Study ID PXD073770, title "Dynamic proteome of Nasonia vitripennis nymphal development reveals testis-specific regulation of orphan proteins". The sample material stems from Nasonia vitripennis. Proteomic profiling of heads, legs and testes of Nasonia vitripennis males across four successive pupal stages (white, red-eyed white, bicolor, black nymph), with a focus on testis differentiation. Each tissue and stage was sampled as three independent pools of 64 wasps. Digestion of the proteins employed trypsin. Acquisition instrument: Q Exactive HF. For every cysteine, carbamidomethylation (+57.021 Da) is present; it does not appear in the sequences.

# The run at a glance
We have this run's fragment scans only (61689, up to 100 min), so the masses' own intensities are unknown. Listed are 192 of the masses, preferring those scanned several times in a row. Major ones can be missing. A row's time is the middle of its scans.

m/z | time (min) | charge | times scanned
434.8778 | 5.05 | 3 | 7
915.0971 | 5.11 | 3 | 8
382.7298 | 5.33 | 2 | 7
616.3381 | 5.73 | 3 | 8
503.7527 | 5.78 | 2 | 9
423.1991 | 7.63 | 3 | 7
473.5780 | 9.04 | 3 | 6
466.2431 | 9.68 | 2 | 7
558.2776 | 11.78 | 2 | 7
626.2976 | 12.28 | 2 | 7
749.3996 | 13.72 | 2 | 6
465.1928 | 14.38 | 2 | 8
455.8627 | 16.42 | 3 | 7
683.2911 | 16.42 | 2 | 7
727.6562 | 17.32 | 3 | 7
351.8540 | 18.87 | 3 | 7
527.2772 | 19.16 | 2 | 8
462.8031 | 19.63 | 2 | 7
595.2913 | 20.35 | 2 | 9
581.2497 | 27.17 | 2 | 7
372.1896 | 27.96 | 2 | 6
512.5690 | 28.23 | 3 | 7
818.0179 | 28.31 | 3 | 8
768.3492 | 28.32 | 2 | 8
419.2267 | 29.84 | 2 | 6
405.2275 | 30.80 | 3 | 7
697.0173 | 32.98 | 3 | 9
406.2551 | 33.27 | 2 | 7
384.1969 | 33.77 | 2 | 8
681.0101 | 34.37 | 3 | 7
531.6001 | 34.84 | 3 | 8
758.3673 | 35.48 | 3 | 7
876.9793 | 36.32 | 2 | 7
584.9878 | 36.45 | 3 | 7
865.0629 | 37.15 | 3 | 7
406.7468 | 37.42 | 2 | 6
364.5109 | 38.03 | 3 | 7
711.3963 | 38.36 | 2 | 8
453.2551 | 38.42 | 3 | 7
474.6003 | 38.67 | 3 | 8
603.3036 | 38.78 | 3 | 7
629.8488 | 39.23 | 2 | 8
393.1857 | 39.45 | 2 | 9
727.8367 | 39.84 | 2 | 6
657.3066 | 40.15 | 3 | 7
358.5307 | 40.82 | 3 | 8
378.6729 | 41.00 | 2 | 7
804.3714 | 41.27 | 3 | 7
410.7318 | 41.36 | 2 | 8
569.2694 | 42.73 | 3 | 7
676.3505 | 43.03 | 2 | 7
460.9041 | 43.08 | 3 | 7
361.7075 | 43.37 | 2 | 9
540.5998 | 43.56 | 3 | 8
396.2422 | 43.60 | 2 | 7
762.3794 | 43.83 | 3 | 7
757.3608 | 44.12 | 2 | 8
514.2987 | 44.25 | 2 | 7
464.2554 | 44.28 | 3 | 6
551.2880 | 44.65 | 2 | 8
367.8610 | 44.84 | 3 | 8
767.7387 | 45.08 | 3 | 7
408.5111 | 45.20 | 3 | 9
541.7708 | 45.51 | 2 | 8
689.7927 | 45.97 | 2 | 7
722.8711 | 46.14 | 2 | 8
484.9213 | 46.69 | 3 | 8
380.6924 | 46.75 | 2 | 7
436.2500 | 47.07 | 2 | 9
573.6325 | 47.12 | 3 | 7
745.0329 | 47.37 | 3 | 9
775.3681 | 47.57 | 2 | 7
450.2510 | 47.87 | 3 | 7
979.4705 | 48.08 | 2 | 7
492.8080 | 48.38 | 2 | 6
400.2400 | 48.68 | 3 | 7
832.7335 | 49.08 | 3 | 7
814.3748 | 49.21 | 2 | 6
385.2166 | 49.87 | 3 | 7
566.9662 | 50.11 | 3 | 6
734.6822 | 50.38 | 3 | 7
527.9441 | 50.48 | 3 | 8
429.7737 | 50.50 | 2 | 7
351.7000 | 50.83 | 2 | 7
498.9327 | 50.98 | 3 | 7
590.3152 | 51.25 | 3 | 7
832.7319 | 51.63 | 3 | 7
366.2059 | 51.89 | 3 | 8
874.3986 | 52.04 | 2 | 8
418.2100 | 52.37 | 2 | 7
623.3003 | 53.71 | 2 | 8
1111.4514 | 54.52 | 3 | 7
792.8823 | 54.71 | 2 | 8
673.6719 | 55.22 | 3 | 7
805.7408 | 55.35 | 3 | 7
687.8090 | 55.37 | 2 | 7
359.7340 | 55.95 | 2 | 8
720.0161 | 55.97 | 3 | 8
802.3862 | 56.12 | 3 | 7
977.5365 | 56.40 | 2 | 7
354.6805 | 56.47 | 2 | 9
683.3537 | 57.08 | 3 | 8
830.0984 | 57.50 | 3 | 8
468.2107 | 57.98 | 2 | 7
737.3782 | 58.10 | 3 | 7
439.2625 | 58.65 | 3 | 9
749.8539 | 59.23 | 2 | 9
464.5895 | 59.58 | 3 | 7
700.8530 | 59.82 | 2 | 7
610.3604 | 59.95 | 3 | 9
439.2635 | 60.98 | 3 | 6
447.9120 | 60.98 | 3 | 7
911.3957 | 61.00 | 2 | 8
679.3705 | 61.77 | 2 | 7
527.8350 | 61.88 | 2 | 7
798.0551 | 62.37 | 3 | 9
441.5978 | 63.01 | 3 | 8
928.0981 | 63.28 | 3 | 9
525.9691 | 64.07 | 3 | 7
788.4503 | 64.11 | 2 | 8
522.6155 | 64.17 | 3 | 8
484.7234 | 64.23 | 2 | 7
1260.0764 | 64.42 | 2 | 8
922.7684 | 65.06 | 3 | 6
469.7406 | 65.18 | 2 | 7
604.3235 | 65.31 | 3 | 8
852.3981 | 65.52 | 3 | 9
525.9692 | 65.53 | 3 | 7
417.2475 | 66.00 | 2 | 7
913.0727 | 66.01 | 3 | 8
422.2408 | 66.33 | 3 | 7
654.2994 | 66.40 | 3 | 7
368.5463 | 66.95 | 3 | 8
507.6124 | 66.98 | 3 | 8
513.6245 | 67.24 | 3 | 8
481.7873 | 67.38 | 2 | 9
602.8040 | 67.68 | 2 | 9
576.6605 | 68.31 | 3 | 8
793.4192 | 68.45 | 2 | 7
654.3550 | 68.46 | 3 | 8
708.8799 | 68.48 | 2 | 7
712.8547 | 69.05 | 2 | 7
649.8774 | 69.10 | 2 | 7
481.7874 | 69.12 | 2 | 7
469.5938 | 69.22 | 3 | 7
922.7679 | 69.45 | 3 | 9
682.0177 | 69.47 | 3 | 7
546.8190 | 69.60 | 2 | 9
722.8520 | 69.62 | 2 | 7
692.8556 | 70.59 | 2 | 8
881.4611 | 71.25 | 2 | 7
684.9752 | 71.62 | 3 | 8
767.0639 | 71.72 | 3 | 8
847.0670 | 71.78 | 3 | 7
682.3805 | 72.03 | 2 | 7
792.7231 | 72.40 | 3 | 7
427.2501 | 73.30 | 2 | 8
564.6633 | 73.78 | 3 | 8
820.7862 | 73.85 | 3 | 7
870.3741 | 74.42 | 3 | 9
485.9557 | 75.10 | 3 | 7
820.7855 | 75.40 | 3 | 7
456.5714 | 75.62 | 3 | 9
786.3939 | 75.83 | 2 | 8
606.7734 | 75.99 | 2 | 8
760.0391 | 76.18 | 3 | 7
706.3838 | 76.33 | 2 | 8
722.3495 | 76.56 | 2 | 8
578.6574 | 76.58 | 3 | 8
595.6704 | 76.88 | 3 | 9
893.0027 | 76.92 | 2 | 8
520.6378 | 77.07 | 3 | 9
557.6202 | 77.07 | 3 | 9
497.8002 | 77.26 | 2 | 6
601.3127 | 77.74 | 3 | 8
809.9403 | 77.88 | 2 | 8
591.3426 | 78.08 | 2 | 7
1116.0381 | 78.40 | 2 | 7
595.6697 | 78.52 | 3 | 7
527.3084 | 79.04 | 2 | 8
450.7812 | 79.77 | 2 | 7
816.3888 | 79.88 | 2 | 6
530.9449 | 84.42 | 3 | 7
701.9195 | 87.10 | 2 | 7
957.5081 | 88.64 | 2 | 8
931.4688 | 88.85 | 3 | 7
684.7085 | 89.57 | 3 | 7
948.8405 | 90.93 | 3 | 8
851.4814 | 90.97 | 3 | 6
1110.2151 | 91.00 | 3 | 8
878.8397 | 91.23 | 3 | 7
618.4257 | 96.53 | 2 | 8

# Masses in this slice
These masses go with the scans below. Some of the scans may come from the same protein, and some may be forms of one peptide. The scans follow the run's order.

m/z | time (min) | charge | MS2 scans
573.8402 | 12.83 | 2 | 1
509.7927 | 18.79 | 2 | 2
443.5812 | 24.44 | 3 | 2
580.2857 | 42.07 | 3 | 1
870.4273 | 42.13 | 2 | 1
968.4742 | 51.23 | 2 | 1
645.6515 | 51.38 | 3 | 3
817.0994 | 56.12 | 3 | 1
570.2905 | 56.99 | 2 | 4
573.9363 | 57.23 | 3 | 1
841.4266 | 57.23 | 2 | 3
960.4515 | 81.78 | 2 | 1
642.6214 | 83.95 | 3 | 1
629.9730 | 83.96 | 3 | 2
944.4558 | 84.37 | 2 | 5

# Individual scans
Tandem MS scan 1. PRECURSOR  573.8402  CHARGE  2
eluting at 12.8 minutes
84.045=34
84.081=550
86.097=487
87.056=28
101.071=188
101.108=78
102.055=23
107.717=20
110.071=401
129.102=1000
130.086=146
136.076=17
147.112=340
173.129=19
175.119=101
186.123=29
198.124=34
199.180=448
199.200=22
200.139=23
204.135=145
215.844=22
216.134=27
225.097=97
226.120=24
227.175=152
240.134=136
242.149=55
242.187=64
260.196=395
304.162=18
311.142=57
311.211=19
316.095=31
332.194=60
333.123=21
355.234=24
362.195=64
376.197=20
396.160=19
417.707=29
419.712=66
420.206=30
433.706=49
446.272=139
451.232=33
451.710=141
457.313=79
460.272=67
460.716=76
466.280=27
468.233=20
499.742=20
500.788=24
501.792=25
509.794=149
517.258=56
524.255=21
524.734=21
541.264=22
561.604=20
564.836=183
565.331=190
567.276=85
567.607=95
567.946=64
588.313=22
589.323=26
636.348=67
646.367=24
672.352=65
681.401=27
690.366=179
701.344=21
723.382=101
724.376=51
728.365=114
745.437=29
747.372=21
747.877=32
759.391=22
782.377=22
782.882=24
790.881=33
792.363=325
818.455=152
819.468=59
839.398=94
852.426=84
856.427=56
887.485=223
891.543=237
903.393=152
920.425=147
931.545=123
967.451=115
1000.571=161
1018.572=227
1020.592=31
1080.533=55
Likeliest peptide: KSLKTEAELK [99%]
Identified fragments:
147.112	y1 +K
260.196	y2 +L
460.272	y4 +AE
589.323	y5 +E
690.366	y6 +T
818.455	y7 +K
931.545	y8 +L
466.280	y8^2
1018.572	y9 +S
509.794	y9^2
216.134	b2 +KS
457.313	b4 +LK
887.485	b8
1000.571	b9 +L
500.788	b9^2
129.102	y1-H2O
130.086	y1-NH3
242.187	y2-H2O
672.352	y6-H2O
198.124	b2-H2O
311.211	b3-H2O
101.108	a1
564.836	parent-H2O^2
565.331	parent-NH3^2
84.045	immonium E-H2O
84.081	immonium K-NH3
86.097	immonium L/I
102.055	immonium E
Probably co-isolated: HSGNKNLDESGKFER [z=3] - y1 175.119, b2 225.097, y2 304.162, b4 396.160, y3 451.232, b5 524.255, y5 636.348, y6 723.382, y7 852.426, y8 967.451, y9 1080.533

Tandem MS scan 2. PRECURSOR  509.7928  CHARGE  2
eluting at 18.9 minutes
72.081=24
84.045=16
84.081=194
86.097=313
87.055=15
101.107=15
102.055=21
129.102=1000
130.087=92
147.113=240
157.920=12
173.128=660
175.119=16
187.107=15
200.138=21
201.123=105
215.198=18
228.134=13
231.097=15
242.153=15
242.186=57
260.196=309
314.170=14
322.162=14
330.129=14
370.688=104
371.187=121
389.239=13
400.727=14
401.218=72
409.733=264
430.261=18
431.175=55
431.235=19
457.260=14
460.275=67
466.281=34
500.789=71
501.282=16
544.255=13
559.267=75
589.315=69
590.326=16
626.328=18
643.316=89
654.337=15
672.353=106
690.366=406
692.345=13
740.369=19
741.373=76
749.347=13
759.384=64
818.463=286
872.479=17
Relative to scan 1, the neutral mass is about 128.09 Da lighter. Recurring here: scan 1's y1, y2, y4, y5, y6 and y7. Moved by the same mass: that scan's b8 to 759.384 (b7 here), b9 to 872.479 (b8 here).
Likeliest peptide: SLKTEAELK [99%]
Identified fragments:
147.113	y1 +K
260.196	y2 +L
389.239	y3 +E
460.275	y4 +A
589.315	y5 +E
690.366	y6 +T
818.463	y7 +K
409.733	y7^2
201.123	b2 +SL
430.261	b4 +KT
759.384	b7 +EAE
872.479	b8 +L
129.102	y1-H2O
130.087	y1-NH3
242.186	y2-H2O
672.353	y6-H2O
400.727	y7-H2O^2
401.218	y7-NH3^2
741.373	b7-H2O
371.187	b7-H2O^2
173.128	a2
500.789	parent-H2O^2
501.282	parent-NH3^2
231.097	TE internal
314.170	AEL internal
330.129	EAE internal
431.175	TEAE internal
84.045	immonium E-H2O
84.081	immonium K-NH3
86.097	immonium L/I
101.107	immonium K
102.055	immonium E

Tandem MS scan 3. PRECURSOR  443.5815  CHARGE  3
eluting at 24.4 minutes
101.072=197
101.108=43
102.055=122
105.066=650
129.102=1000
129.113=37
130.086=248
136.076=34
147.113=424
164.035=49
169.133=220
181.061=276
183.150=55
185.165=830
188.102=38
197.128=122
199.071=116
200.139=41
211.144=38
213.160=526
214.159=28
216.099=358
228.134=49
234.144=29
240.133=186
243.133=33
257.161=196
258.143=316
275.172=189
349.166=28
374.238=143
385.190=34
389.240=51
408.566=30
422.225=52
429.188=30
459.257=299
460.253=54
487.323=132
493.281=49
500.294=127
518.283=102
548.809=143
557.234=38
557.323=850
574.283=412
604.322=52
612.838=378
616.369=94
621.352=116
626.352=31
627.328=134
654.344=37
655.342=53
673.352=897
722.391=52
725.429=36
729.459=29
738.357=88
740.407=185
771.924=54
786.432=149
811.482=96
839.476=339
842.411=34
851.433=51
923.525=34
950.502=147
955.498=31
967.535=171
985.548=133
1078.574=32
Likeliest peptide: SQNNRLELVQK [99%]
Identified fragments:
147.113	y1 +K
275.172	y2 +Q
374.238	y3 +V
487.323	y4 +L
616.369	y5 +E
729.459	y6 +L
557.323	y9^2 +NNR
621.352	y10^2 +Q
216.099	b2 +SQ
842.411	b7
955.498	b8 +L
129.102	y1-H2O
130.086	y1-NH3
257.161	y2-H2O
258.143	y2-NH3
548.809	y9-NH3^2
612.838	y10-NH3^2
199.071	b2-NH3
188.102	a2
101.072	immonium Q
101.108	immonium K
102.055	immonium E
129.113	immonium R

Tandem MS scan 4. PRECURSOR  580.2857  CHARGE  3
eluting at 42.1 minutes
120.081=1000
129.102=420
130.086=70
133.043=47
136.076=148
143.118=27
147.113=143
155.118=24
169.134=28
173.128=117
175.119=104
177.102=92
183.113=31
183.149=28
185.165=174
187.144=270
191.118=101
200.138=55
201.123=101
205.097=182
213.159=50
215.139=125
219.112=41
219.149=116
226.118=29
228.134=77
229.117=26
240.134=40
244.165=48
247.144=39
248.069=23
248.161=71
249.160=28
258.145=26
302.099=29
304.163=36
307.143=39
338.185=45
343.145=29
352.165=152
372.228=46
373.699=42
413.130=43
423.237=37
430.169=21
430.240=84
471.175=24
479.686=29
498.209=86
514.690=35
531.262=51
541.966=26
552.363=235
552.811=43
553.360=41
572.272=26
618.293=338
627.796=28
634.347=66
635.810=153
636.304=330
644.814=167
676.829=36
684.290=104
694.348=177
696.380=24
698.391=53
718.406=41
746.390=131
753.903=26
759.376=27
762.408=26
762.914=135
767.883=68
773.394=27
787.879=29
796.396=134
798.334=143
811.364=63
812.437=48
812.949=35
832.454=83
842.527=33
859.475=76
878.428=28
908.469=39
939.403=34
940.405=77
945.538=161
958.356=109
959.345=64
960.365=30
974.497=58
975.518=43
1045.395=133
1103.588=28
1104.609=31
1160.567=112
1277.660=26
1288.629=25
Likeliest peptide: FGFVQGEDLKSQNNR [90%]
Identified fragments:
175.119	y1 +R
531.262	y4 +QNN
618.293	y5 +S
746.390	y6 +K
373.699	y6^2
859.475	y7 +L
430.240	y7^2
974.497	y8 +D
1160.567	y10 +GE
1288.629	y11 +Q
644.814	y11^2
694.348	y12^2 +V
767.883	y13^2 +F
796.396	y14^2 +G
205.097	b2 +FG
352.165	b3 +F
572.272	y10-NH3^2
635.810	y11-H2O^2
759.376	y13-NH3^2
787.879	y14-NH3^2
177.102	a2
200.138	VQ-CO internal
219.149	FV-CO internal
228.134	VQ internal
229.117	DL internal
247.144	FV internal
302.099	GED internal
304.163	GFV internal
120.081	immonium F
Probably co-isolated: LSCNWCYR [z=2] - b2 201.123, y2 338.185, y3 498.209, y4 684.290, y5 798.334, y7 1045.395

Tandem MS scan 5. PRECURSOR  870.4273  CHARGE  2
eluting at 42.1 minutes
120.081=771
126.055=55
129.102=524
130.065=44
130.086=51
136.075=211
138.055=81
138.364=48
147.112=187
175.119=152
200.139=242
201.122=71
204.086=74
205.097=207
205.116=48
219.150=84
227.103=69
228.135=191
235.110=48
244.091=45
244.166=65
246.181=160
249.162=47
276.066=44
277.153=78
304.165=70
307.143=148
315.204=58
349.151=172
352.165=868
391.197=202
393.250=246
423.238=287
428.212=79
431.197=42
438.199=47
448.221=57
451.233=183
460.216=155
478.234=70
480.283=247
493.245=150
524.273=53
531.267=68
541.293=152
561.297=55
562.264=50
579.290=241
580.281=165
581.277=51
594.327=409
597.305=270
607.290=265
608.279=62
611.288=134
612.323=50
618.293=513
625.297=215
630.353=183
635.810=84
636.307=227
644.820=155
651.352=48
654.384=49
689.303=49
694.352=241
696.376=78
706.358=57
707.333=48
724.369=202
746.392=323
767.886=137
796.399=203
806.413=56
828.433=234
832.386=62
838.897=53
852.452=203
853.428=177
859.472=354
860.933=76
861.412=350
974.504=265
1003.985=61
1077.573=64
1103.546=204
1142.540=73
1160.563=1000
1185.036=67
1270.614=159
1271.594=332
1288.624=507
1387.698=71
Likeliest peptide: FGFVQGEDLKSQNNR as its M+1 isotope [99%]
Identified fragments:
175.119	y1 +R
531.267	y4 +QNN
618.293	y5 +S
746.392	y6 +K
859.472	y7 +L
974.504	y8 +D
1103.546	y9 +E
1160.563	y10 +G
1288.624	y11 +Q
644.820	y11^2
1387.698	y12 +V
694.352	y12^2
767.886	y13^2 +F
796.399	y14^2 +G
205.097	b2 +FG
352.165	b3 +F
451.233	b4 +V
579.290	b5 +Q
636.307	b6 +G
1142.540	y10-H2O
1270.614	y11-H2O
1271.594	y11-NH3
635.810	y11-H2O^2
562.264	b5-NH3
423.238	a4
860.933	parent-H2O^2
861.412	parent-NH3^2
200.139	VQ-CO internal
228.135	VQ internal
304.165	GFV internal
120.081	immonium F

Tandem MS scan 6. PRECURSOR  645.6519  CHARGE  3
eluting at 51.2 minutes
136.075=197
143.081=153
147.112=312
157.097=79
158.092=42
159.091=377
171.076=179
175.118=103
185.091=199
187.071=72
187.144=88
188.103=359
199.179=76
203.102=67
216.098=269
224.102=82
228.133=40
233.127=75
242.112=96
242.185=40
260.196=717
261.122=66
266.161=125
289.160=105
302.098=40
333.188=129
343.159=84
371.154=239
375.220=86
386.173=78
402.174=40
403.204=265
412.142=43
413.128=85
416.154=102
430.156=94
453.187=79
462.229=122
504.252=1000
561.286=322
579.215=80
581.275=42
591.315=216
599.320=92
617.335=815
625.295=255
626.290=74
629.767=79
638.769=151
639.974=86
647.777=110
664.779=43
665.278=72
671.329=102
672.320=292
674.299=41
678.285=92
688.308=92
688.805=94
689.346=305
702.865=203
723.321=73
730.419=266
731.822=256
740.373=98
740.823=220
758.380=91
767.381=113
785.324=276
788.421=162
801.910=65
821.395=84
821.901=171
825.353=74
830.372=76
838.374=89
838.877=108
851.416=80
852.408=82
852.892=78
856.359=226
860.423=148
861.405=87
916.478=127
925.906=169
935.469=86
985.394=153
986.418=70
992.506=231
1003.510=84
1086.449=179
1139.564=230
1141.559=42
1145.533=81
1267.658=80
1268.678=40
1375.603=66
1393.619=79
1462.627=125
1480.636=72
Likeliest peptide: NTWEHKFGFVQGEDLK [99%]
Identified fragments:
147.112	y1 +K
260.196	y2 +L
375.220	y3 +D
561.286	y5 +GE
689.346	y6 +Q
788.421	y7 +V
935.469	y8 +F
992.506	y9 +G
1139.564	y10 +F
1267.658	y11 +K
702.865	y12^2 +H
767.381	y13^2 +E
860.423	y14^2 +W
216.098	b2 +NT
402.174	b3 +W
838.374	b14^2
242.185	y2-H2O
671.329	y6-H2O
672.320	y6-NH3
758.380	y13-H2O^2
851.416	y14-H2O^2
188.103	a2
639.974	parent-NH3^3
302.098	GED internal
333.188	KFG internal
430.156	QGED internal
453.187	WEH internal
159.091	immonium W
838.877	b14^2 isotope

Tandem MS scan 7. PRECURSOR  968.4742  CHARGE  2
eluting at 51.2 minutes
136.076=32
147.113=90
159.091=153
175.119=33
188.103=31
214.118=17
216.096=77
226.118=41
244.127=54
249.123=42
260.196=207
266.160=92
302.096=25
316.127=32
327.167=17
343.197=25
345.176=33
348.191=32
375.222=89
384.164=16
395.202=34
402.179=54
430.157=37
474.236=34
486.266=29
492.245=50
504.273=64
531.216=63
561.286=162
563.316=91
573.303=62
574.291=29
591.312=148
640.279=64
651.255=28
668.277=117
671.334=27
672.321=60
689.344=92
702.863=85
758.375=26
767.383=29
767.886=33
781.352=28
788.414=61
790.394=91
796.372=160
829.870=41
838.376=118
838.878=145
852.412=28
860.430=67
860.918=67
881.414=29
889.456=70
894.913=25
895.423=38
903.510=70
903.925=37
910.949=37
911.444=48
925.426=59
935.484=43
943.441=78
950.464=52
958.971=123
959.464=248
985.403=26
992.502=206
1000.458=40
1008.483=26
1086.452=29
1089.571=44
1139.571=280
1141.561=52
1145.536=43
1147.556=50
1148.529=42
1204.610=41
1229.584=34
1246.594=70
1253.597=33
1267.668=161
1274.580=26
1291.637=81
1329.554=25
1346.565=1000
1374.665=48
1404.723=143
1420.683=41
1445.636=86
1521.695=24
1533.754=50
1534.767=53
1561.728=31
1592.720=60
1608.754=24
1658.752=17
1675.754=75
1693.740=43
Likeliest peptide: NTWEHKFGFVQGEDLK as its M+1 isotope [99%]
Identified fragments:
147.113	y1 +K
260.196	y2 +L
375.222	y3 +D
504.273	y4 +E
561.286	y5 +G
689.344	y6 +Q
788.414	y7 +V
935.484	y8 +F
992.502	y9 +G
1139.571	y10 +F
1267.668	y11 +K
1404.723	y12 +H
702.863	y12^2
1533.754	y13 +E
767.383	y13^2
860.430	y14^2 +W
910.949	y15^2 +T
216.096	b2 +NT
402.179	b3 +W
531.216	b4 +E
668.277	b5 +H
796.372	b6 +K
943.441	b7 +F
1000.458	b8 +G
1246.594	b10 +FV
1374.665	b11 +Q
1675.754	b14 +GED
838.376	b14^2
894.913	b15^2 +L
671.334	y6-H2O
672.321	y6-NH3
758.375	y13-H2O^2
384.164	b3-H2O
651.255	b5-NH3
925.426	b7-H2O
1229.584	b10-NH3
829.870	b14-NH3^2
188.103	a2
640.279	a5
958.971	parent-H2O^2
959.464	parent-NH3^2
266.160	HK internal
302.096	GED internal
316.127	WE internal
395.202	EHK internal
430.157	QGED internal
159.091	immonium W
767.886	y13^2 isotope
838.878	b14^2 isotope
911.444	y15^2 isotope
1534.767	y13 isotope

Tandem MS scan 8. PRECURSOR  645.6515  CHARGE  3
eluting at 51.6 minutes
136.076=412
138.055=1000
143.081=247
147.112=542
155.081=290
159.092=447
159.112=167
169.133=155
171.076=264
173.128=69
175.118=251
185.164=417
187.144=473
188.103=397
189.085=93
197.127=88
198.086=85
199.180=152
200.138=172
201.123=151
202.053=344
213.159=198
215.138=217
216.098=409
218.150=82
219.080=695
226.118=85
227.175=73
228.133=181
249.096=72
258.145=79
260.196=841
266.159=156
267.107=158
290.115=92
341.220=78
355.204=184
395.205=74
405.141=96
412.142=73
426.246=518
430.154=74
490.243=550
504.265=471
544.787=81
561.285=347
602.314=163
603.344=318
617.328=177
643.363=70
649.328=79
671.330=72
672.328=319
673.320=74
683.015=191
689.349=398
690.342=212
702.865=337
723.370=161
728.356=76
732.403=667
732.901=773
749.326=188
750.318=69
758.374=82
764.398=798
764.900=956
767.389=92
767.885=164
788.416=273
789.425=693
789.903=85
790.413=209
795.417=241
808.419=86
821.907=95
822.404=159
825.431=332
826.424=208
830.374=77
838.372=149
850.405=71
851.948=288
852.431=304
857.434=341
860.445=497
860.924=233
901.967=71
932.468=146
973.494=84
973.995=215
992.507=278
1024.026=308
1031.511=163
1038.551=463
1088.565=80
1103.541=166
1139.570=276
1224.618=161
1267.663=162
Same precursor as scan 6 and at about the same time. Shared peaks include scan 6's y5, y6, y7, y9, y10, y11, y12^2 and y13^2.
Likeliest peptide: NTWEHKFGFVQGEDLK [99%]
Identified fragments:
147.112	y1 +K
260.196	y2 +L
504.265	y4 +ED
561.285	y5 +G
689.349	y6 +Q
788.416	y7 +V
992.507	y9 +GF
1139.570	y10 +F
1267.663	y11 +K
702.865	y12^2 +H
767.389	y13^2 +E
216.098	b2 +NT
838.372	b14^2
671.330	y6-H2O
672.328	y6-NH3
758.374	y13-H2O^2
198.086	b2-H2O
188.103	a2
395.205	EHK internal
430.154	QGED internal
159.092	immonium W
767.885	y13^2 isotope

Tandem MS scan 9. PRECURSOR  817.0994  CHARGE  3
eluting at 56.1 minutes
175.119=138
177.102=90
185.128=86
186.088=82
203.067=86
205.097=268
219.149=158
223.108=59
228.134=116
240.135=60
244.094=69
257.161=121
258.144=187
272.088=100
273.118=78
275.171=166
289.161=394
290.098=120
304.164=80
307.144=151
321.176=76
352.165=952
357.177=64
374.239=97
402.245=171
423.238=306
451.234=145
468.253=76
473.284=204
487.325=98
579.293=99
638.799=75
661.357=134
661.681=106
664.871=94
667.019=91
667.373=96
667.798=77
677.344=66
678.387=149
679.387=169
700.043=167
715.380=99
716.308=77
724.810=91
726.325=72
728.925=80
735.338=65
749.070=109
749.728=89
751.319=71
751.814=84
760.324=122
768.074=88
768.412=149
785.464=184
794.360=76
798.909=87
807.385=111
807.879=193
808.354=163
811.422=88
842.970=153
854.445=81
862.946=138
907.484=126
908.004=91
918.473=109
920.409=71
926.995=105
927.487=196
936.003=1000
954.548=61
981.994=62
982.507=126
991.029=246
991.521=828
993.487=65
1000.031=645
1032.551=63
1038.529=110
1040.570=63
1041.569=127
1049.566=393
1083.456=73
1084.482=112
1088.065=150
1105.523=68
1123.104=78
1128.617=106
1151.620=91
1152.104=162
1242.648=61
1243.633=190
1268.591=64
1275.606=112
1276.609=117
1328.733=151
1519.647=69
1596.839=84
Compared with scan 4, the neutral mass is about 710.44 Da heavier. Recurring here: that scan's b2 and b3. Moved by the same mass, divided by the ion's charge: that scan's y5 to 1328.733 (y11 here), y6^2 to 728.925 (y12^2 here), y7^2 to 785.464 (y13^2 here), y11^2 to 1000.031 (y17^2 here), y12^2 to 1049.566 (y18^2 here).
Likeliest peptide: FGFVQGEDLKSQNNRLELVQK [99%]
Identified fragments:
275.171	y2 +QK
374.239	y3 +V
487.325	y4 +L
1328.733	y11
664.871	y11^2
728.925	y12^2 +K
785.464	y13^2 +L
842.970	y14^2 +D
907.484	y15^2 +E
936.003	y16^2 +G
1000.031	y17^2 +Q
1049.566	y18^2 +V
700.043	y18^3
1123.104	y19^2 +F
749.070	y19^3
1151.620	y20^2 +G
768.074	y20^3
205.097	b2 +FG
352.165	b3 +F
451.234	b4 +V
579.293	b5 +Q
981.994	b17^2
1038.529	b18^2 +L
1088.065	b19^2 +V
1152.104	b20^2 +Q
257.161	y2-H2O
258.144	y2-NH3
926.995	y16-H2O^2
927.487	y16-NH3^2
991.029	y17-H2O^2
991.521	y17-NH3^2
1040.570	y18-H2O^2
177.102	a2
423.238	a4
811.422	parent-NH3^3
186.088	QG internal
228.134	VQ internal
304.164	GFV internal
768.412	y20^3 isotope

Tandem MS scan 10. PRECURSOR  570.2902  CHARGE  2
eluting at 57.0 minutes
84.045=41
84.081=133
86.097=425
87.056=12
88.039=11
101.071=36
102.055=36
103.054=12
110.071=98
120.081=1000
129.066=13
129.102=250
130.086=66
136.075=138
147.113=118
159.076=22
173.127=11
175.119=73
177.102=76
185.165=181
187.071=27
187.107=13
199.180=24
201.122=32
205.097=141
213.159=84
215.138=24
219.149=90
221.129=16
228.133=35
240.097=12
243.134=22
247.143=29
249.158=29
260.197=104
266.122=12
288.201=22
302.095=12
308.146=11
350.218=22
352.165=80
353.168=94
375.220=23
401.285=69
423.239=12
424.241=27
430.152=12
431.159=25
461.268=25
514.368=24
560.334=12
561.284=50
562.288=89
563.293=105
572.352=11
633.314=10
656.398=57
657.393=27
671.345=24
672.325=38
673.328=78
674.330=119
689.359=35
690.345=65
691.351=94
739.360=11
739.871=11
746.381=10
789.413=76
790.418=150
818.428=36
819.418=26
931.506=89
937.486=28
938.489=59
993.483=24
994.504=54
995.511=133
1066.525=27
Against scan 4, this peptide measures about 599.27 Da lighter. Recurring here: scan 4's b2 and b3. Shifted by that mass: that scan's y8 to 375.220 (y3 here), y10 to 561.284 (y5 here), y11 to 689.359 (y6 here).
Likeliest peptide: FGFVQGEDLK [99%]
Identified fragments:
147.113	y1 +K
260.197	y2 +L
375.220	y3 +D
561.284	y5 +GE
689.359	y6 +Q
205.097	b2 +FG
352.165	b3 +F
993.483	b9
129.102	y1-H2O
130.086	y1-NH3
671.345	y6-H2O
672.325	y6-NH3
177.102	a2
159.076	GE-CO internal
187.071	GE internal
219.149	FV-CO internal
228.133	VQ internal
247.143	FV internal
302.095	GED internal
84.045	immonium E-H2O
84.081	immonium K-NH3
86.097	immonium L/I
88.039	immonium D
101.071	immonium Q
102.055	immonium E
120.081	immonium F

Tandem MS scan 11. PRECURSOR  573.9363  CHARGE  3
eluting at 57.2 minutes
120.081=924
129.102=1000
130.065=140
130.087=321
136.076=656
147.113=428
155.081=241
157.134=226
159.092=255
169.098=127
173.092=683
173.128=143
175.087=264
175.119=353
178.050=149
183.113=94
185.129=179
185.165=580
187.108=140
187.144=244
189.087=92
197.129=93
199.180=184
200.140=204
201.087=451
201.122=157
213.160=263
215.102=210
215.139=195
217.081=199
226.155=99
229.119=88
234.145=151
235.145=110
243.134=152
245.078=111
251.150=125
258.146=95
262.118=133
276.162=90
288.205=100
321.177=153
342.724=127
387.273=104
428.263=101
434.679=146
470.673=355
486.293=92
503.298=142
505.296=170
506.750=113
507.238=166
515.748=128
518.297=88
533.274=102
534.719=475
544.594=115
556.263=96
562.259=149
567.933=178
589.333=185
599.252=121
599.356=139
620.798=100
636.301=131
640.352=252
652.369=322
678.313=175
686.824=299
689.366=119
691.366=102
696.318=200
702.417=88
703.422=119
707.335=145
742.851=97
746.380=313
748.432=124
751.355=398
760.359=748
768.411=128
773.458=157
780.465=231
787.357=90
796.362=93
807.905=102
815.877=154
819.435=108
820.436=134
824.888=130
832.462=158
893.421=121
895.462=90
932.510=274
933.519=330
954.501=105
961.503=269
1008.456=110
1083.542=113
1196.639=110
Likeliest peptide: AEFNVEPDKFALSSK plus a calcium ion in place of two protons (+37.947 Da), site not determined [90%]
Identified fragments:
147.113	y1 +K
234.145	y2 +S
321.177	y3 +S
505.296	y5 +AL
652.369	y6 +F
780.465	y7 +K
515.748	y9^2 +PD(+37.95)
686.824	y12^2 +NVE
760.359	y13^2 +F
824.888	y14^2 +E
201.087	b2 +AE
787.357	b7
534.719	b9^2 +D(+37.95)K
129.102	y1-H2O
130.087	y1-NH3
507.238	y9-NH3^2
620.798	y11-H2O^2
678.313	y12-NH3^2
751.355	y13-H2O^2
815.877	y14-H2O^2
599.252	b10-H2O^2
173.092	a2
567.933	parent-H2O^3
120.081	immonium F

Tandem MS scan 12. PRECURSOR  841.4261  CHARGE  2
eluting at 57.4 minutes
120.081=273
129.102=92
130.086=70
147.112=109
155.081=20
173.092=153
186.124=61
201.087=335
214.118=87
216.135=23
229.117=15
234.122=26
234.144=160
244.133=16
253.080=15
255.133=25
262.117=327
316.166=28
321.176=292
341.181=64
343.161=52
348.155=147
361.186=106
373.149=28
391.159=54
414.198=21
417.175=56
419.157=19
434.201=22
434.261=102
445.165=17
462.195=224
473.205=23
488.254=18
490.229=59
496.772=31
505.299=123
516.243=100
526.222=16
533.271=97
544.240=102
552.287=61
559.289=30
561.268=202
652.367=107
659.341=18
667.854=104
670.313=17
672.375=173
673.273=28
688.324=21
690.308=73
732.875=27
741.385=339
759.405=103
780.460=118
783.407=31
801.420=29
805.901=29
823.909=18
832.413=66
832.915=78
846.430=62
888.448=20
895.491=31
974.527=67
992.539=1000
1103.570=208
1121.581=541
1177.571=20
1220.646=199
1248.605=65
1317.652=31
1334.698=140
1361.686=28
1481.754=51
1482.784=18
Compared with scan 11, the neutral mass is about 37.95 Da lighter. Shared peaks include that scan's b2, y1, y2, y3, y5, y6 and y7. Shifted by that mass, divided by the ion's charge: that scan's y9^2 to 496.772, y12^2 to 667.854, y13^2 to 741.385, y14^2 to 805.901.
Likeliest peptide: AEFNVEPDKFALSSK [99%]
Identified fragments:
147.112	y1 +K
234.144	y2 +S
321.176	y3 +S
434.261	y4 +L
505.299	y5 +A
652.367	y6 +F
780.460	y7 +K
895.491	y8 +D
992.539	y9 +P
496.772	y9^2
1121.581	y10 +E
1220.646	y11 +V
1334.698	y12 +N
667.854	y12^2
1481.754	y13 +F
741.385	y13^2
805.901	y14^2 +E
201.087	b2 +AE
348.155	b3 +F
462.195	b4 +N
561.268	b5 +V
690.308	b6 +E
1177.571	b10
1248.605	b11 +A
1361.686	b12 +L
129.102	y1-H2O
130.086	y1-NH3
216.135	y2-H2O
974.527	y9-H2O
488.254	y9-NH3^2
1103.570	y10-H2O
552.287	y10-H2O^2
1317.652	y12-NH3
659.341	y12-NH3^2
732.875	y13-NH3^2
445.165	b4-NH3
544.240	b5-NH3
673.273	b6-NH3
173.092	a2
434.201	a4
533.271	a5
832.413	parent-H2O^2
832.915	parent-NH3^2
186.124	NV-CO internal
214.118	NV internal
229.117	VE internal
234.122	FN-CO internal
262.117	FN internal
341.181	PDK internal
343.161	NVE internal
361.186	FNV internal
373.149	EFN-H2O internal
391.159	EFN internal
490.229	EFNV internal
559.289	PDKFA internal
672.375	PDKFAL internal
120.081	immonium F

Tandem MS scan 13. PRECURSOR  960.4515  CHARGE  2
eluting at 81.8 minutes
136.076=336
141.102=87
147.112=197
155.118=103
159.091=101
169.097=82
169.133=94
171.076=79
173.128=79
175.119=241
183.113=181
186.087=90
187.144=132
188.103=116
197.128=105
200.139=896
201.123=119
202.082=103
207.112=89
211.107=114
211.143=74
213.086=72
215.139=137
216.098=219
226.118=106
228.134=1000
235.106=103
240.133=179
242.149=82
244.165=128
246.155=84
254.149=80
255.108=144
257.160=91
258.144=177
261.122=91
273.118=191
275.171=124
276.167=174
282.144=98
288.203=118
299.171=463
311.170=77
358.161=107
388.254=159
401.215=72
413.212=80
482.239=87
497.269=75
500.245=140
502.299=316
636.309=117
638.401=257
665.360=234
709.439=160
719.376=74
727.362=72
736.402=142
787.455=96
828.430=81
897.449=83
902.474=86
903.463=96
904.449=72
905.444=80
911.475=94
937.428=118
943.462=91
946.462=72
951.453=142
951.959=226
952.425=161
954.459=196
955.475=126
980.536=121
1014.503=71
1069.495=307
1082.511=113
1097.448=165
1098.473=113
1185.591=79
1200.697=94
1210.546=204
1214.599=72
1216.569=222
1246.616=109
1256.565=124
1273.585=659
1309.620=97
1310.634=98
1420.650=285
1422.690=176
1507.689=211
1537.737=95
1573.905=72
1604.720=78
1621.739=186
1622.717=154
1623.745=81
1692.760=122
Likeliest peptide: NLANSFGFDW(+31.99)AYNLQK [90%]
Identified fragments:
147.112	y1 +K
275.171	y2 +Q
388.254	y3 +L
502.299	y4 +N
665.360	y5 +Y
736.402	y6 +A
954.459	y7 +W(+31.99)
1069.495	y8 +D
1216.569	y9 +F
1273.585	y10 +G
1420.650	y11 +F
1507.689	y12 +S
1621.739	y13 +N
1692.760	y14 +A
228.134	b2 +NL
299.171	b3 +A
413.212	b4 +N
500.245	b5 +S
257.160	y2-H2O
258.144	y2-NH3
719.376	y6-NH3
1256.565	y10-NH3
211.107	b2-NH3
282.144	b3-NH3
482.239	b5-H2O
200.139	a2
951.453	parent-H2O^2
186.087	AN internal
202.082	NS internal
207.112	SF-CO internal
235.106	SF internal
242.149	LQ internal
255.108	ANS-H2O internal
273.118	ANS internal
136.076	immonium Y
159.091	immonium W
951.959	parent-H2O^2 isotope

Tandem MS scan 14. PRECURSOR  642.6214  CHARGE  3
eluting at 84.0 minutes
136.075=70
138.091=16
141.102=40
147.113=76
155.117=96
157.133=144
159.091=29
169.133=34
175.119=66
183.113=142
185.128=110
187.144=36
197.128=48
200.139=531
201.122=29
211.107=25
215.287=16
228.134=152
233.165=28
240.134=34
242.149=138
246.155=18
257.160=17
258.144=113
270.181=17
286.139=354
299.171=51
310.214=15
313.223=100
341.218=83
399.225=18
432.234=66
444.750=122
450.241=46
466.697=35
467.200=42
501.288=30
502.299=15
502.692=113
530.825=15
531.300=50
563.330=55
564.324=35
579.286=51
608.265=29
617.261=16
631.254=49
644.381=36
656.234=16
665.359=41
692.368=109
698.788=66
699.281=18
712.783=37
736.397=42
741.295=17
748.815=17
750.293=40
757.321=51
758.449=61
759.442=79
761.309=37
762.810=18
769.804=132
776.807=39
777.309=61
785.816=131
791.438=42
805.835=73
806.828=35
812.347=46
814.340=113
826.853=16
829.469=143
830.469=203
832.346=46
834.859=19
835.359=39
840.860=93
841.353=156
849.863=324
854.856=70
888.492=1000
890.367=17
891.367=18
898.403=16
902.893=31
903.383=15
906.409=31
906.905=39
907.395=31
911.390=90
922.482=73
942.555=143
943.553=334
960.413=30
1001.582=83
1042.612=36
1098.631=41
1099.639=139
Compared with scan 13, this peptide measures about 5.95 Da heavier. Shared peaks include scan 13's b2, b3, y1, y4, y5 and y6.
Likeliest peptide: NLANSFGFDWAYNLQK with a calcium ion in place of two protons (+37.947 Da); the site is not settled [90%]
Identified fragments:
147.113	y1 +K
138.091	y2^2 +Q
502.299	y4 +NL
665.359	y5 +Y
736.397	y6 +A
922.482	y7 +W
757.321	y12^2
814.340	y13^2 +N
849.863	y14^2 +A
906.409	y15^2 +L
228.134	b2 +NL
299.171	b3 +A
257.160	y2-H2O
258.144	y2-NH3
748.815	y12-NH3^2
805.835	y13-NH3^2
840.860	y14-H2O^2
841.353	y14-NH3^2
211.107	b2-NH3
200.139	a2
136.075	immonium Y
159.091	immonium W
906.905	y15^2 isotope

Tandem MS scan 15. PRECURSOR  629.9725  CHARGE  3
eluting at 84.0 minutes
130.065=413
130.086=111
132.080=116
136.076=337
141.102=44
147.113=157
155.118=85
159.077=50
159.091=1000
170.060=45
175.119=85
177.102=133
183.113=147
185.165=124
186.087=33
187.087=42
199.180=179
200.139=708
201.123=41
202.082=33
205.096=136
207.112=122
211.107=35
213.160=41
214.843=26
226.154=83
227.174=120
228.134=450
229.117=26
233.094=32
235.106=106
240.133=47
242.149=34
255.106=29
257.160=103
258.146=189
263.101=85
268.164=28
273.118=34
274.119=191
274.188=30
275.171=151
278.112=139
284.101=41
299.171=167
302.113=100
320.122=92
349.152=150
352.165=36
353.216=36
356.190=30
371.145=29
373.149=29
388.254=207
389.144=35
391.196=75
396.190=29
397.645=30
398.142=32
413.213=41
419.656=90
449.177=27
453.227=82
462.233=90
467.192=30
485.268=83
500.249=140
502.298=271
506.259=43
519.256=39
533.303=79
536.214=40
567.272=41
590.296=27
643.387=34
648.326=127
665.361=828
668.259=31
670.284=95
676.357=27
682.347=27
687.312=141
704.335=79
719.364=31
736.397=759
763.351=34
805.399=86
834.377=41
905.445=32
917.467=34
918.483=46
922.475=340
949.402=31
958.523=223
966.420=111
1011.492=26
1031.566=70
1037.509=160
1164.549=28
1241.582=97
Compared with scan 13, this peptide measures about 31.99 Da lighter. Recurring here: scan 13's b4, b5, y1, y2, y3, y4, y5 and y6. Moved by the same mass: scan 13's y7 to 922.475, y8 to 1037.509, y10 to 1241.582.
Likeliest peptide: NLANSFGFDWAYNLQK [99%]
Identified fragments:
147.113	y1 +K
275.171	y2 +Q
388.254	y3 +L
502.298	y4 +N
665.361	y5 +Y
736.397	y6 +A
922.475	y7 +W
1037.509	y8 +D
519.256	y8^2
1241.582	y10 +GF
228.134	b2 +NL
299.171	b3 +A
413.213	b4 +N
500.249	b5 +S
704.335	b7 +FG
130.086	y1-NH3
257.160	y2-H2O
258.146	y2-NH3
485.268	y4-NH3
719.364	y6-NH3
905.445	y7-NH3
453.227	y7-NH3^2
211.107	b2-NH3
396.190	b4-NH3
687.312	b7-NH3
834.377	b8-NH3
949.402	b9-NH3
200.139	a2
177.102	FG-CO internal
186.087	AN internal
202.082	NS internal
205.096	FG internal
207.112	SF-CO internal
235.106	SF internal
242.149	LQ internal
255.106	ANS-H2O internal
263.101	FD internal
273.118	ANS internal
274.119	DW-CO internal
278.112	YN internal
302.113	DW internal
320.122	GFD internal
349.152	NSF internal
352.165	FGF internal
356.190	NLQ internal
373.149	DWA internal
391.196	YNL internal
462.233	AYNL internal
467.192	FGFD internal
536.214	DWAY internal
136.076	immonium Y
159.091	immonium W

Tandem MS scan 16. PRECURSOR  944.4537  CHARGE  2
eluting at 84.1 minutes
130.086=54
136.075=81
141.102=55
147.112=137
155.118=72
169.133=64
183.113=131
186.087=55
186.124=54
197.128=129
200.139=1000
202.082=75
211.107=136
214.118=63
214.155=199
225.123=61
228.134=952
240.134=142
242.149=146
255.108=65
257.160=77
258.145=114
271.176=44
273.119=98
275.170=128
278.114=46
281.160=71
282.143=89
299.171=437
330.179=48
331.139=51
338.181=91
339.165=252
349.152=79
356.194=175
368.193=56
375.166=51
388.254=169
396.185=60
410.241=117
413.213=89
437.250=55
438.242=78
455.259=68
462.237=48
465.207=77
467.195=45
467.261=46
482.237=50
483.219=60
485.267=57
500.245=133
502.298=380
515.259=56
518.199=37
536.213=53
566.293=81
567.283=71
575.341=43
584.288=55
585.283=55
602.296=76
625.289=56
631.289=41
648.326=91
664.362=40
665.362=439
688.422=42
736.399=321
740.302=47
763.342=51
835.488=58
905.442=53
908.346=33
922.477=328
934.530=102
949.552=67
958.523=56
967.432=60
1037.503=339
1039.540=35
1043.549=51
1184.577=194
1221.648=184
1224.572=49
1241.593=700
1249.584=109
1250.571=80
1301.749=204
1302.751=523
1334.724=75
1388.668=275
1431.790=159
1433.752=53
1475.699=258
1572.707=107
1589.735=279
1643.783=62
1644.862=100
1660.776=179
The same neutral mass as scan 15, in a different charge state and at about the same time. The peaks in common include scan 15's y2, y3, y4, y5, y6, y7, y8 and y10.
Likeliest peptide: NLANSFGFDWAYNLQK [99%]
Identified fragments:
147.112	y1 +K
275.170	y2 +Q
388.254	y3 +L
502.298	y4 +N
665.362	y5 +Y
736.399	y6 +A
922.477	y7 +W
1037.503	y8 +D
1184.577	y9 +F
1241.593	y10 +G
1388.668	y11 +F
1475.699	y12 +S
1589.735	y13 +N
1660.776	y14 +A
228.134	b2 +NL
299.171	b3 +A
413.213	b4 +N
500.245	b5 +S
130.086	y1-NH3
257.160	y2-H2O
258.145	y2-NH3
485.267	y4-NH3
905.442	y7-NH3
1224.572	y10-NH3
1572.707	y13-NH3
211.107	b2-NH3
281.160	b3-H2O
282.143	b3-NH3
396.185	b4-NH3
482.237	b5-H2O
483.219	b5-NH3
200.139	a2
271.176	a3
186.087	AN internal
202.082	NS internal
255.108	ANS-H2O internal
273.119	ANS internal
278.114	YN internal
331.139	NSF-H2O internal
349.152	NSF internal
462.237	AYNL internal
467.195	FGFD internal
536.213	DWAY internal
136.075	immonium Y
Probably co-isolated: QINVEPANALFLTDVIK [z=2] - b2 242.149, b3 356.194, b4 455.259, y5 575.341, y6 688.422, y7 835.488, y12 1301.749

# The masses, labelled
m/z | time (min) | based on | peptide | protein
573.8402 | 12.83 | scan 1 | KSLKTEAELK | Apolipophorins (A0A7M7G5E8)
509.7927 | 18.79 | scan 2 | SLKTEAELK | Apolipophorins (A0A7M7G5E8)
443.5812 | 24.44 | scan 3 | SQNNRLELVQK | Apolipophorins (A0A7M7G5E8)
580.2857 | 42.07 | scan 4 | FGFVQGEDLKSQNNR | Apolipophorins (A0A7M7G5E8)
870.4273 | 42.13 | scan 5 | FGFVQGEDLKSQNNR as its M+1 isotope | Apolipophorins (A0A7M7G5E8)
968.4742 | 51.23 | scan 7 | NTWEHKFGFVQGEDLK as its M+1 isotope | Apolipophorins (A0A7M7G5E8)
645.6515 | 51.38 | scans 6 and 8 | NTWEHKFGFVQGEDLK | Apolipophorins (A0A7M7G5E8)
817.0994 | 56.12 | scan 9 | FGFVQGEDLKSQNNRLELVQK | Apolipophorins (A0A7M7G5E8)
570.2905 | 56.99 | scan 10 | FGFVQGEDLK | Apolipophorins (A0A7M7G5E8)
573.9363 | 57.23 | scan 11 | AEFNVEPDKFALSSK plus a calcium ion in place of two protons (+37.947 Da), site not determined | Apolipophorins (A0A7M7G5E8)
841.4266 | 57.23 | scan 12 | AEFNVEPDKFALSSK | Apolipophorins (A0A7M7G5E8)
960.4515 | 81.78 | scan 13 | NLANSFGFDW(+31.99)AYNLQK | Apolipophorins (A0A7M7G5E8)
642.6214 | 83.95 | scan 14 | NLANSFGFDWAYNLQK and a calcium ion in place of two protons (+37.947 Da), position not fixed by the fragments | Apolipophorins (A0A7M7G5E8)
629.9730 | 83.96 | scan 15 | NLANSFGFDWAYNLQK | Apolipophorins (A0A7M7G5E8)
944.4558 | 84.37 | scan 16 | NLANSFGFDWAYNLQK | Apolipophorins (A0A7M7G5E8)

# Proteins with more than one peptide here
- Scans 1, 2, 3, 4, 5, 6, 7, 8, 9, 10, 11, 12, 13, 14, 15 and 16: 9 peptides of Apolipophorins (100120378, A0A7M7G5E8). These scans cover residues 1205-1262 and 1283-1292 of its 3385 residues.